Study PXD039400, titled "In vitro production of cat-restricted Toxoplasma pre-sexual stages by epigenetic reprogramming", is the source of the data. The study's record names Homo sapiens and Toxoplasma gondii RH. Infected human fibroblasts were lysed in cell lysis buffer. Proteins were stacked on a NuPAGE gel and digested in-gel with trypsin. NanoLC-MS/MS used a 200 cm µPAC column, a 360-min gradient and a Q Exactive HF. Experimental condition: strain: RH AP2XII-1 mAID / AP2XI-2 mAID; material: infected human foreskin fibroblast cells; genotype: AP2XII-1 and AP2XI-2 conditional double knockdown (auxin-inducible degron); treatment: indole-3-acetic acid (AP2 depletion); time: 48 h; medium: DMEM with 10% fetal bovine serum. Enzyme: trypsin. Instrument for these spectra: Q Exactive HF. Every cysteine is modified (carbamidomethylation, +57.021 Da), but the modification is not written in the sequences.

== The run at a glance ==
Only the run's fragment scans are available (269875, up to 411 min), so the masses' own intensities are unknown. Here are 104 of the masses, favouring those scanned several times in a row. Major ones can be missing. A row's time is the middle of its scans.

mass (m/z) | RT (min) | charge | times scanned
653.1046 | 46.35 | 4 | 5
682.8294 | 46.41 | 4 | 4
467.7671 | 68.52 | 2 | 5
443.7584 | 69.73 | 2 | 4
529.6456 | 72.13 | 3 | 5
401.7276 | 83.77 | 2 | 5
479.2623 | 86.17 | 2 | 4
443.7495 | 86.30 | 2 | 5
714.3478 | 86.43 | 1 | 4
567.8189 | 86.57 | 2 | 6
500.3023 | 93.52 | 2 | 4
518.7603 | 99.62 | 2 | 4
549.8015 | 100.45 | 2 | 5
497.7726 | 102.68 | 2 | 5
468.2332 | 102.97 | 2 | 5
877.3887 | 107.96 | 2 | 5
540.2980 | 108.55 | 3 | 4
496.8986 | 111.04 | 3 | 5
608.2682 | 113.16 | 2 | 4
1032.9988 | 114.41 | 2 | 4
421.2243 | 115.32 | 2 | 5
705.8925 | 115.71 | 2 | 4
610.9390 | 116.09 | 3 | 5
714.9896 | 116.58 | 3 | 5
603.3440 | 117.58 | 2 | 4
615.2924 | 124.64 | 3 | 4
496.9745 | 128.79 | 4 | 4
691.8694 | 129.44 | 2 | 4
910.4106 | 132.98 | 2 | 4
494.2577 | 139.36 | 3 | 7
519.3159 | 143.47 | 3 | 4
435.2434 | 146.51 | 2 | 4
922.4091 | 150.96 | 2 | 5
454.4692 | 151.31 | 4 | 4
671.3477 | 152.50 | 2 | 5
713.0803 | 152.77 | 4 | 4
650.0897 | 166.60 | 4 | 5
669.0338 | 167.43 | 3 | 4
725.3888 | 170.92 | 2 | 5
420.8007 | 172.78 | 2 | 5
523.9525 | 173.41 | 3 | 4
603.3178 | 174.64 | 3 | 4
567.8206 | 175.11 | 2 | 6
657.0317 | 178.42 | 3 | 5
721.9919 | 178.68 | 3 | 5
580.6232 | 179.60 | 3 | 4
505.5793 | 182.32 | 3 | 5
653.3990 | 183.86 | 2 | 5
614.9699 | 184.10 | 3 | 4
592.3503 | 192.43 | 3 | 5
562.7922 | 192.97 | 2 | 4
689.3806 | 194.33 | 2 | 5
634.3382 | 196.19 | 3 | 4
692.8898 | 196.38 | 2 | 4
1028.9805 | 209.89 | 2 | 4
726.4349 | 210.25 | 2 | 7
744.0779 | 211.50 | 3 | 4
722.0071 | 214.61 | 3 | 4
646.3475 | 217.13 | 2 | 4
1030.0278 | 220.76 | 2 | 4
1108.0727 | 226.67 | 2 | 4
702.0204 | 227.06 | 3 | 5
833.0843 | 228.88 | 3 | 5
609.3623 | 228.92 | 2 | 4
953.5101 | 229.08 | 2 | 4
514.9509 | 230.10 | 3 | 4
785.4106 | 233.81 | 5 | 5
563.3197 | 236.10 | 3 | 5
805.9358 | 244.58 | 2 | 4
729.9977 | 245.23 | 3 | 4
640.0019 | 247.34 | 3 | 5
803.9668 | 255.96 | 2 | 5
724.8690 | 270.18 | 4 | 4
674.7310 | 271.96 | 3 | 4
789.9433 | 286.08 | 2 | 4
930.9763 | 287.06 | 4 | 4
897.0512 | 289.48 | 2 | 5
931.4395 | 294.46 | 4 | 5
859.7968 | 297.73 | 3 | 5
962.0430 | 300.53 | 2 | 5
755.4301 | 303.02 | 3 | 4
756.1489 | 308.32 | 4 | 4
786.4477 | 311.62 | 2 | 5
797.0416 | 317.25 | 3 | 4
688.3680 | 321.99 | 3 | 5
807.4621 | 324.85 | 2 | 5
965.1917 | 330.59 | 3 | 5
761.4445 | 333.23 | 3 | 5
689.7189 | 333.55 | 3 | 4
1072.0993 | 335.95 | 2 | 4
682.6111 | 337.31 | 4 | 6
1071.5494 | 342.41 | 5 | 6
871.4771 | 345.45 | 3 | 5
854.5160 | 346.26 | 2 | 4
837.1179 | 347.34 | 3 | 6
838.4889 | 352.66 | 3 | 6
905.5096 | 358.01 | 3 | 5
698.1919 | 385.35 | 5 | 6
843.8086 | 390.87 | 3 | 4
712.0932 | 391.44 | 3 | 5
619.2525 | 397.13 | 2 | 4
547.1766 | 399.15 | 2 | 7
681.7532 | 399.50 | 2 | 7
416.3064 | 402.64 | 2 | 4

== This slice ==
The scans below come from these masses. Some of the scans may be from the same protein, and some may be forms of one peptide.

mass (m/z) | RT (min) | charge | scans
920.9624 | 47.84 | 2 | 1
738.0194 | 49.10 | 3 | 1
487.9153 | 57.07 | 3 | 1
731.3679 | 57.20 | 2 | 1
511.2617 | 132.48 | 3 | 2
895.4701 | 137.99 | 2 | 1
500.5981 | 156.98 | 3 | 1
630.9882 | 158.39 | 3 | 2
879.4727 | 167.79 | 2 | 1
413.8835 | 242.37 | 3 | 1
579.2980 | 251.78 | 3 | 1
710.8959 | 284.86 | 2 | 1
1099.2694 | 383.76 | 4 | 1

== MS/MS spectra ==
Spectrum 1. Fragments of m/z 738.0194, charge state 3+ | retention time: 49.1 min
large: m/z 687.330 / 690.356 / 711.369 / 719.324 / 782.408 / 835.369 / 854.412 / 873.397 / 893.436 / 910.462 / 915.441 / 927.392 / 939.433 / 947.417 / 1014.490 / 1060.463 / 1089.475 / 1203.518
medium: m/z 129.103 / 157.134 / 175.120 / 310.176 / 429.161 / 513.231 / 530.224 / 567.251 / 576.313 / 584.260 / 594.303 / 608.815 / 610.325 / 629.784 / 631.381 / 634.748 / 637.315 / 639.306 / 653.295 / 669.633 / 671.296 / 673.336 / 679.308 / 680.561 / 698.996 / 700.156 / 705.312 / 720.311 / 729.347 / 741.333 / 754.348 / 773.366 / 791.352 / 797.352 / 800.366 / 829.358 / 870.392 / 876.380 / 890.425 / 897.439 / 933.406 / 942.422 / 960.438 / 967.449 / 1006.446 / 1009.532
Identified fragments:
* 310.176 = y2+
* 610.325 = y5+
* 711.369 = y6+
* 782.408 = y7+
* 910.462 = y8+
* 1009.532 = y9+
* 671.296 = b7+
* 873.397 = b9+
* 960.438 = b10+
* 1089.475 = b11+
* 1203.518 = b12+
* 129.103 = y1-H2O+
* 893.436 = y8-NH3+
* 653.295 = b7-H2O+
* 754.348 = b8-H2O+
* 942.422 = b10-H2O+
* 429.161 = internal PSED
Call: GGKPSEDTTSENVQATTQAYK (prob. 0.99)

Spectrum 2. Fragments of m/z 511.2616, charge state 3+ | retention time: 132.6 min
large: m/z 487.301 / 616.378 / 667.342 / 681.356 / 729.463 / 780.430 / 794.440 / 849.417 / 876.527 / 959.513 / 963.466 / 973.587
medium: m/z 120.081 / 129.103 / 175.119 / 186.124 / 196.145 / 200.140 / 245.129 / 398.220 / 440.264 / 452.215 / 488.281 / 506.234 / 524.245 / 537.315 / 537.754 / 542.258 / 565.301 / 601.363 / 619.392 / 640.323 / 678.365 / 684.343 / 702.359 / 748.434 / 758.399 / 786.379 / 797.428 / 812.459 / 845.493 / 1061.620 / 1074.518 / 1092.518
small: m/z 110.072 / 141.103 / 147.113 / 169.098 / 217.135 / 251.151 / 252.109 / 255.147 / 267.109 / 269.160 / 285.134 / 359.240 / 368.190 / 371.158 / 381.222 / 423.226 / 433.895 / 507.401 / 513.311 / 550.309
Identified fragments:
* 147.113 = y1+
* 452.215 = y3+
* 565.301 = y4+
* 702.359 = y5+
* 849.417 = y6+
* 963.466 = y7+
* 129.103 = y1-H2O+
* 684.343 = y5-H2O+
* 537.754 = y8-NH3++
* 186.124 = a2+
* 110.072 = immonium H
* 120.081 = immonium F
Call: NVNIQNFHISW[+31.9898]K (prob. 0.85)

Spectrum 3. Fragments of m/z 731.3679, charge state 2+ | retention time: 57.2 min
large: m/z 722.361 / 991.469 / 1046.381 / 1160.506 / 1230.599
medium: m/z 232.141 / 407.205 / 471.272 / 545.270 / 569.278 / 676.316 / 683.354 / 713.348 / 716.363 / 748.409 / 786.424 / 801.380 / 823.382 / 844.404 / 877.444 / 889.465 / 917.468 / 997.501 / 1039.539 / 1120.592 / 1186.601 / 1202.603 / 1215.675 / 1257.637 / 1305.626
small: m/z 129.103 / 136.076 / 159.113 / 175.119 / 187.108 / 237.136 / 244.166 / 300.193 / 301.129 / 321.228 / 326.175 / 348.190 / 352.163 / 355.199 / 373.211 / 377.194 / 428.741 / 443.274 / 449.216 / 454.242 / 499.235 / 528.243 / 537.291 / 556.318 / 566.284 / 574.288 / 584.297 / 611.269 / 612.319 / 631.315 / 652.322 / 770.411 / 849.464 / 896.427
Identified fragments:
* 175.119 = y1+
* 232.141 = y2+
* 545.270 = y5+
* 676.316 = y6+
* 823.382 = y7+
* 991.469 = y9+
* 574.288 = y10++
* 631.315 = y11++
* 471.272 = b4+
* 786.424 = b7+
* 917.468 = b8+
* 1230.599 = b11+
* 528.243 = y5-NH3+
* 454.242 = b4-NH3+
* 997.501 = b9-NH3+
* 443.274 = a4+
* 1202.603 = a11+
* 722.361 = parent-H2O++
Call: LSNRPAFMPSEGR (prob. 0.99)

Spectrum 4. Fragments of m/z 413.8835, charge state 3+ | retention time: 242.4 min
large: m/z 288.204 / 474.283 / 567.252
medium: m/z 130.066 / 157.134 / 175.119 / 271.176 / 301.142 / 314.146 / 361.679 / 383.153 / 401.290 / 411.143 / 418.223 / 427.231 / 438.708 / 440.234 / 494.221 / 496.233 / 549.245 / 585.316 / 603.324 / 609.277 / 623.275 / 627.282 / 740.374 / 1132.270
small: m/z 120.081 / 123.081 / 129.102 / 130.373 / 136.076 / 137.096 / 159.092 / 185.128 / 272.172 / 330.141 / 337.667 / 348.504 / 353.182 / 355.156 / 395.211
Identified fragments:
* 175.119 = y1+
* 288.204 = y2+
* 474.283 = y3+
* 627.282 = y4+
* 314.146 = y4++
* 740.374 = y5+
* 427.231 = y6++
* 185.128 = b2+
* 271.176 = y2-NH3+
* 609.277 = y4-H2O+
* 361.679 = y5-H2O++
* 418.223 = y6-H2O++
* 157.134 = a2+
* 159.092 = immonium W
Call: LASDLLEWIR and an aluminium ion in place of three protons (+23.958 Da), position not fixed by the fragments (prob. 0.90)

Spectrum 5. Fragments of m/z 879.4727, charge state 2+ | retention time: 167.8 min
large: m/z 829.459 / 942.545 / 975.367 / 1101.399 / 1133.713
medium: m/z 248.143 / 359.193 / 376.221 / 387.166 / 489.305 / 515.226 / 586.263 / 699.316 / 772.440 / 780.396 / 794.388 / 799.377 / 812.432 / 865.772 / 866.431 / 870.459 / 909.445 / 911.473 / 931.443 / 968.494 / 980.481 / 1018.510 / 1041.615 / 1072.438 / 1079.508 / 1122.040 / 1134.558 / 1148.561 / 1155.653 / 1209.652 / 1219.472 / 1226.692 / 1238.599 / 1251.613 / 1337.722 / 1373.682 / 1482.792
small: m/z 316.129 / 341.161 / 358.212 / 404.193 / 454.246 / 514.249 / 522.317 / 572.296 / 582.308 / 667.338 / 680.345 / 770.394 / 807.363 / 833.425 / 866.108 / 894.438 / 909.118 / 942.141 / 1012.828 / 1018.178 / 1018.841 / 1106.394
Identified fragments:
* 376.221 = y3+
* 489.305 = y4+
* 772.440 = y6+
* 829.459 = y7+
* 942.545 = y8+
* 1041.615 = y9+
* 1155.653 = y10+
* 1226.692 = y11+
* 1482.792 = y14+
* 404.193 = b4+
* 358.212 = y3-H2O+
* 359.193 = y3-NH3+
* 812.432 = y7-NH3+
* 1209.652 = y11-NH3+
* 1337.722 = y12-NH3+
* 316.129 = b3-NH3+
* 387.166 = b4-NH3+
* 514.249 = b5-H2O+
* 515.226 = b5-NH3+
* 586.263 = b6-NH3+
* 699.316 = b7-H2O+
* 799.377 = b8-NH3+
* 911.473 = b9-H2O+
* 968.494 = b10-H2O+
* 1251.613 = b12-H2O+
* 248.143 = a2+
* 870.459 = parent-H2O++
* 341.161 = internal GPW
* 454.246 = internal IGPW
Call: QFGAQANVIGPWIQTK (prob. 0.99)

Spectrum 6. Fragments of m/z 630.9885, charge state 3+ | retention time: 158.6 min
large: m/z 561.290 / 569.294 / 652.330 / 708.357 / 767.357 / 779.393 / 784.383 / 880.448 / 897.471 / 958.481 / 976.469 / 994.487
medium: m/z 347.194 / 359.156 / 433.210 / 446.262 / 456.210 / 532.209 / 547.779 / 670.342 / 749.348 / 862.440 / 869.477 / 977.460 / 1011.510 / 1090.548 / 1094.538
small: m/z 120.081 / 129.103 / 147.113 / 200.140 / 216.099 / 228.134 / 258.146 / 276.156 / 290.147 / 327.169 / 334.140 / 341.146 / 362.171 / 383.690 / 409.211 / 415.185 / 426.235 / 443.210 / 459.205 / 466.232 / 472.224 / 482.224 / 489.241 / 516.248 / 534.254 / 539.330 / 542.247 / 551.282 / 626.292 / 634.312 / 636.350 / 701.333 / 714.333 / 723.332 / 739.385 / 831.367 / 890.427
Identified fragments:
* 147.113 = y1+
* 276.156 = y2+
* 347.194 = y3+
* 446.262 = y4+
* 561.290 = y5+
* 708.357 = y6+
* 779.393 = y7+
* 880.448 = y8+
* 994.487 = y9+
* 359.156 = b3+
* 456.210 = b4+
* 569.294 = b5+
* 670.342 = b6+
* 784.383 = b7+
* 897.471 = b8+
* 1011.510 = b9+
* 129.103 = y1-H2O+
* 258.146 = y2-H2O+
* 862.440 = y8-H2O+
* 976.469 = y9-H2O+
* 977.460 = y9-NH3+
* 1090.548 = y10-NH3+
* 341.146 = b3-H2O+
* 551.282 = b5-H2O+
* 652.330 = b6-H2O+
* 767.357 = b7-NH3+
* 383.690 = b7-H2O++
* 547.779 = b10-H2O++
* 869.477 = a8+
* 200.140 = internal NL-CO
* 216.099 = internal TN
* 228.134 = internal NL
* 334.140 = internal AFD
* 362.171 = internal FDV
* 415.185 = internal DVAE
* 426.235 = internal PLTN
* 433.210 = internal AFDV
* 120.081 = immonium F
Call: KDDPLTNLNTAFDVAEK (prob. 0.99)

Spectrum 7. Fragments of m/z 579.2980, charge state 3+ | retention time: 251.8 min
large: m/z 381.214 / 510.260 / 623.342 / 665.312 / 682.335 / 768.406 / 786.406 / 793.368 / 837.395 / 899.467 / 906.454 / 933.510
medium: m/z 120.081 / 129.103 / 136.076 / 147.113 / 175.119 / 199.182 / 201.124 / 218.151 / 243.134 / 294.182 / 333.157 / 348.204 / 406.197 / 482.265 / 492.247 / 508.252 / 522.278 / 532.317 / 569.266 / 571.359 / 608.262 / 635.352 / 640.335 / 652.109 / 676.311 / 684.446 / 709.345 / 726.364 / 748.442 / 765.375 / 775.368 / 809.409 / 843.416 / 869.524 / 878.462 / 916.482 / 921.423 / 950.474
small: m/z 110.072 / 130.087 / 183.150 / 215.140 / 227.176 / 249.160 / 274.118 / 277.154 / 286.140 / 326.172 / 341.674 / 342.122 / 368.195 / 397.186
Identified fragments:
* 147.113 = y1+
* 218.151 = y2+
* 381.214 = y3+
* 510.260 = y4+
* 623.342 = y5+
* 786.406 = y6+
* 227.176 = b2+
* 837.395 = b7+
* 950.474 = b8+
* 129.103 = y1-H2O+
* 130.087 = y1-NH3+
* 201.124 = y2-NH3+
* 492.247 = y4-H2O+
* 199.182 = a2+
* 406.197 = internal YLE
* 569.266 = internal YLEY
* 136.076 = immonium Y
Call: LLETIDQLYLEYAK with an aluminium ion in place of three protons (+23.958 Da) (unlocalised) (prob. 0.90)

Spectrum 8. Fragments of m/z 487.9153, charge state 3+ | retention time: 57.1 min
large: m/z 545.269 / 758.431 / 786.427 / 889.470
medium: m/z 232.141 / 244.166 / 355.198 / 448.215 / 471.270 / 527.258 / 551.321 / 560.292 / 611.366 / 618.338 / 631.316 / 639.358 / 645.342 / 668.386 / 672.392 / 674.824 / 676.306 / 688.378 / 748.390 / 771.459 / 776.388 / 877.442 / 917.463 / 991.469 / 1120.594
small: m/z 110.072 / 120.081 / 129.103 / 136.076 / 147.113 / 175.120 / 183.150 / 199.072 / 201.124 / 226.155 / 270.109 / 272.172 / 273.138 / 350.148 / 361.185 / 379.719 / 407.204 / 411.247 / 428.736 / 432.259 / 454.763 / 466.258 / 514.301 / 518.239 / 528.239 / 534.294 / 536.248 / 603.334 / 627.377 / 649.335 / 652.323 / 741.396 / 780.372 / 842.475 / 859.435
The same neutral mass as scan 3, at another charge and at about the same time. The peaks in common include scan 3's b7+, b8+, y1+, y2+, y5+, y6+, y9+ and y11++.
Identified fragments:
* 175.120 = y1+
* 232.141 = y2+
* 361.185 = y3+
* 448.215 = y4+
* 545.269 = y5+
* 273.138 = y5++
* 676.306 = y6+
* 991.469 = y9+
* 631.316 = y11++
* 674.824 = y12++
* 201.124 = b2+
* 471.270 = b4+
* 639.358 = b6+
* 786.427 = b7+
* 917.463 = b8+
* 527.258 = y5-H2O+
* 528.239 = y5-NH3+
* 611.366 = a6+
* 758.431 = a7+
* 889.470 = a8+
* 120.081 = immonium F
Call: LSNRPAFMPSEGR (prob. 0.99)
Probable co-eluting peptide: KPLPDHVSIVEPK (3+, m/z 486.95): y1+ 147.113, b2+ 226.155, y2+ 244.166, b5+ 551.321, y6+ 672.392, b6+ 688.378, y7+ 771.459

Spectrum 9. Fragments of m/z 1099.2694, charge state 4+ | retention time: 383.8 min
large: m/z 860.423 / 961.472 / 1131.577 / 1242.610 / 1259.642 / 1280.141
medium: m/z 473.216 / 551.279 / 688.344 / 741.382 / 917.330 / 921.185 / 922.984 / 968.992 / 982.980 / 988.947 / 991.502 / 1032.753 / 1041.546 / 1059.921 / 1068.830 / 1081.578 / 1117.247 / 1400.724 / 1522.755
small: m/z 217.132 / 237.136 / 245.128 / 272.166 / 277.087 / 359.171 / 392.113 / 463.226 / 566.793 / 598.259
Identified fragments:
* 551.279 = y4+
* 688.344 = y5+
* 860.423 = y7+
* 961.472 = y8+
* 1131.577 = y10+
* 1259.642 = y11+
* 922.984 = y16++
* 991.502 = y17++
* 741.382 = y6-H2O+
* 1242.610 = y11-NH3+
* 982.980 = y17-NH3++
* 598.259 = b6-NH3+
* 217.132 = internal PF-CO
* 237.136 = internal VH
* 245.128 = internal PF
* 277.087 = internal M[+15.9949]E
* 359.171 = internal PFN
* 392.113 = internal M[+15.9949]ED
* 473.216 = internal PFNN
Call: AAPFNNWM[+15.9949]EGAM[+15.9949]EDLQDTFIVHTIEEIQGLTTAHEQFK (prob. 0.60)

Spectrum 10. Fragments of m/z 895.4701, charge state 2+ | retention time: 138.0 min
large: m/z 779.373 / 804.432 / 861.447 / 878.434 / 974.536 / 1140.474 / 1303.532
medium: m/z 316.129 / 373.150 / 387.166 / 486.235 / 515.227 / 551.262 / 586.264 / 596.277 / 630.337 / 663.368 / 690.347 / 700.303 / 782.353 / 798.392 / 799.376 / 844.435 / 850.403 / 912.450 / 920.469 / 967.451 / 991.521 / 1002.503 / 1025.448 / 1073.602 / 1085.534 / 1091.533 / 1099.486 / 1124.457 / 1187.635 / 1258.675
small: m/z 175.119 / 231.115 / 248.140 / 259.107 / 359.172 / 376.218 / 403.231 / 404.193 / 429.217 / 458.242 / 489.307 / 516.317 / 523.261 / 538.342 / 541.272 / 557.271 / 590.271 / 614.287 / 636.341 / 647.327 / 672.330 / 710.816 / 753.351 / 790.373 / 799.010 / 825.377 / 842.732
Against scan 5, the neutral mass is about 31.99 Da heavier. The peaks in common include that scan's b4+, y3+ and y4+. Shifted by that mass: that scan's y6+ to 804.432, y7+ to 861.447, y8+ to 974.536, y9+ to 1073.602, y10+ to 1187.635.
Identified fragments:
* 376.218 = y3+
* 489.307 = y4+
* 804.432 = y6+
* 861.447 = y7+
* 974.536 = y8+
* 1073.602 = y9+
* 1187.635 = y10+
* 1258.675 = y11+
* 404.193 = b4+
* 690.347 = y5-NH3+
* 844.435 = y7-NH3+
* 259.107 = b2-NH3+
* 316.129 = b3-NH3+
* 387.166 = b4-NH3+
* 515.227 = b5-NH3+
* 586.264 = b6-NH3+
* 700.303 = b7-NH3+
* 798.392 = b8-H2O+
* 799.376 = b8-NH3+
* 912.450 = b9-NH3+
* 248.140 = a2+
* 373.150 = internal GPW[+31.9898]
* 429.217 = internal PW[+31.9898]I
* 486.235 = internal IGPW[+31.9898]
* 557.271 = internal PW[+31.9898]IQ
Call: QFGAQANVIGPW[+31.9898]IQTK (prob. 0.90)

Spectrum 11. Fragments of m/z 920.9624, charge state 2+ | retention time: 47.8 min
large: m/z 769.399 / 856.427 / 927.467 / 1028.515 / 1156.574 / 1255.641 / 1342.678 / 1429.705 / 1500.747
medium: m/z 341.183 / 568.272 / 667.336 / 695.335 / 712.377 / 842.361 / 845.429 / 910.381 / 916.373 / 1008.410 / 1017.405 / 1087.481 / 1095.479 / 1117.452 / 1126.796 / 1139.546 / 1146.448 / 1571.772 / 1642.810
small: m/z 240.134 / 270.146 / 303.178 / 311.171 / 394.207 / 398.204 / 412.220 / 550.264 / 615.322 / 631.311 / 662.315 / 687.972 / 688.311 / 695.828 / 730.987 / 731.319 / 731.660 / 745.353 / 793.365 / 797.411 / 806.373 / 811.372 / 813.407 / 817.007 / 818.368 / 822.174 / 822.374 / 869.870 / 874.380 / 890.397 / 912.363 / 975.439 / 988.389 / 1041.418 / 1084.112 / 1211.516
Identified fragments:
* 303.178 = y3+
* 615.322 = y7+
* 712.377 = y8+
* 769.399 = y9+
* 856.427 = y10+
* 927.467 = y11+
* 1028.515 = y12+
* 1156.574 = y13+
* 1255.641 = y14+
* 1342.678 = y15+
* 1429.705 = y16+
* 1500.747 = y17+
* 1571.772 = y18+
* 1642.810 = y19+
* 270.146 = b3+
* 341.183 = b4+
* 412.220 = b5+
* 813.407 = b9+
* 1139.546 = y13-NH3+
* 394.207 = b5-H2O+
* 568.272 = b7-H2O+
* 667.336 = b8-H2O+
* 240.134 = internal PAA
* 311.171 = internal PAAA
* 398.204 = internal PAAAS
Call: TPAAASSVQTASGPPGASGAR (prob. 0.99)

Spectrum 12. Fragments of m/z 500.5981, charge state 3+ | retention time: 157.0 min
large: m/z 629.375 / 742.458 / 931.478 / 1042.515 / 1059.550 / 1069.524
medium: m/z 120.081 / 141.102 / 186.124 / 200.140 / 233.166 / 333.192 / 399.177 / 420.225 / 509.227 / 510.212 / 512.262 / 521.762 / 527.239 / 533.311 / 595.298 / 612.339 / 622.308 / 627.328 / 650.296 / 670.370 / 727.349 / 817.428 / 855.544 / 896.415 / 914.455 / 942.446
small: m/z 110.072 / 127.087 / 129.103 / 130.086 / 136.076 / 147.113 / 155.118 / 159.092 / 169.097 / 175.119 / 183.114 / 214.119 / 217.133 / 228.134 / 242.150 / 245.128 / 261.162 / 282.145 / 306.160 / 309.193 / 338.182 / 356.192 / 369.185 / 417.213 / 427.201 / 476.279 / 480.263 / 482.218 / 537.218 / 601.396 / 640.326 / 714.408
Relative to scan 2, this peptide measures about 31.99 Da lighter. Shared peaks include scan 2's y1+. Shifted by that mass: that scan's y3+ to 420.225, y4+ to 533.311, y5+ to 670.370, y6+ to 817.428, y7+ to 931.478.
Identified fragments:
* 147.113 = y1+
* 333.192 = y2+
* 420.225 = y3+
* 533.311 = y4+
* 670.370 = y5+
* 817.428 = y6+
* 931.478 = y7+
* 1059.550 = y8+
* 214.119 = b2+
* 129.103 = y1-H2O+
* 130.086 = y1-NH3+
* 914.455 = y7-NH3+
* 1042.515 = y8-NH3+
* 521.762 = y8-NH3++
* 186.124 = a2+
* 338.182 = internal HIS
* 356.192 = internal NIQ
* 399.177 = internal NFH
* 512.262 = internal NFHI
* 527.239 = internal QNFH
* 110.072 = immonium H
* 120.081 = immonium F
* 159.092 = immonium W
Call: NVNIQNFHISWK (prob. 0.99)

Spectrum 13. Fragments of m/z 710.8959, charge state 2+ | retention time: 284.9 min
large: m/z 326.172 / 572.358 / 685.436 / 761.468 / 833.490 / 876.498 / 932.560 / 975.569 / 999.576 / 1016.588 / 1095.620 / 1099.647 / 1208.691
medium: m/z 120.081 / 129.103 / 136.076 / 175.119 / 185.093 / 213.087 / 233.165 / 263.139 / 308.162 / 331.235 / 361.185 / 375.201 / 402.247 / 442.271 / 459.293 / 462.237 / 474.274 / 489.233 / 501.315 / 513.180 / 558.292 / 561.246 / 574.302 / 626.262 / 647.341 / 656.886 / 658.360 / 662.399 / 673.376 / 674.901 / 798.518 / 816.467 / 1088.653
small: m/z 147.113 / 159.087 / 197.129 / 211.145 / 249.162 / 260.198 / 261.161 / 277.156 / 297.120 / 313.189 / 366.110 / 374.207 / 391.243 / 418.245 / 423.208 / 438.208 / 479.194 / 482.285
Identified fragments:
* 147.113 = y1+
* 260.198 = y2+
* 331.235 = y3+
* 459.293 = y4+
* 833.490 = y7+
* 932.560 = y8+
* 1095.620 = y9+
* 213.087 = b2+
* 326.172 = b3+
* 489.233 = b4+
* 129.103 = y1-H2O+
* 442.271 = y4-NH3+
* 816.467 = y7-NH3+
* 308.162 = b3-H2O+
* 185.093 = a2+
* 313.189 = internal LQA
* 361.185 = internal VNF
* 374.207 = internal PLY
* 375.201 = internal NFL
* 474.274 = internal VNFL
* 120.081 = immonium F
* 136.076 = immonium Y
Call: DPLYVNFLQALK (prob. 0.99)

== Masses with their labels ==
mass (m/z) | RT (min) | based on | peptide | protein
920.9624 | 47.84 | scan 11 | TPAAASSVQTASGPPGASGAR | Smg-4/UPF3 family domain protein (A0A125YW30)
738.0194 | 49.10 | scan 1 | GGKPSEDTTSENVQATTQAYK | Smg-4/UPF3 family domain protein (A0A125YW30)
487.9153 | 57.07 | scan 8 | LSNRPAFMPSEGR | ACTN1
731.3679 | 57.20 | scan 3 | LSNRPAFMPSEGR | ACTN1
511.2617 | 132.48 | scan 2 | NVNIQNFHISW[+31.9898]K | ACTN1
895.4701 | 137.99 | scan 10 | QFGAQANVIGPW[+31.9898]IQTK | ACTN1
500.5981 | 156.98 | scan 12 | NVNIQNFHISWK | ACTN1
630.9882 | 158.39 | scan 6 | KDDPLTNLNTAFDVAEK | ACTN1
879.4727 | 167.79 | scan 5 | QFGAQANVIGPWIQTK | ACTN1
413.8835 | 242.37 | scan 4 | LASDLLEWIR plus an aluminium ion in place of three protons (+23.958 Da), site not determined | ACTN1 (or a close relative)
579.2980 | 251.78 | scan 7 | LLETIDQLYLEYAK and an aluminium ion in place of three protons (+23.958 Da), position not fixed by the fragments | ACTN1
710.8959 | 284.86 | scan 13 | DPLYVNFLQALK | Smg-4/UPF3 family domain protein (A0A125YW30)
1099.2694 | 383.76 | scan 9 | AAPFNNWM[+15.9949]EGAM[+15.9949]EDLQDTFIVHTIEEIQGLTTAHEQFK (uncertain) | ACTN1, if the peptide is right

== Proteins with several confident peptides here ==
- Scans 1, 11 and 13: 3 peptides of Smg-4/UPF3 family domain protein (BN1205_100850, A0A125YW30, Toxoplasma gondii). These scans cover residues 260-280, 393-404 and 508-528 of its 594 residues.
- Scans 2, 3, 4, 5, 6, 7, 8, 10 and 12: 6 peptides of Alpha-actinin-1 (ACTN1, P12814, Homo sapiens). These scans cover residues 163-174, 198-214, 282-291, 347-359, 503-516 and 634-649 of its 892 residues. 1 of the peptides could also come from a close relative. Scan 9 may belong here too.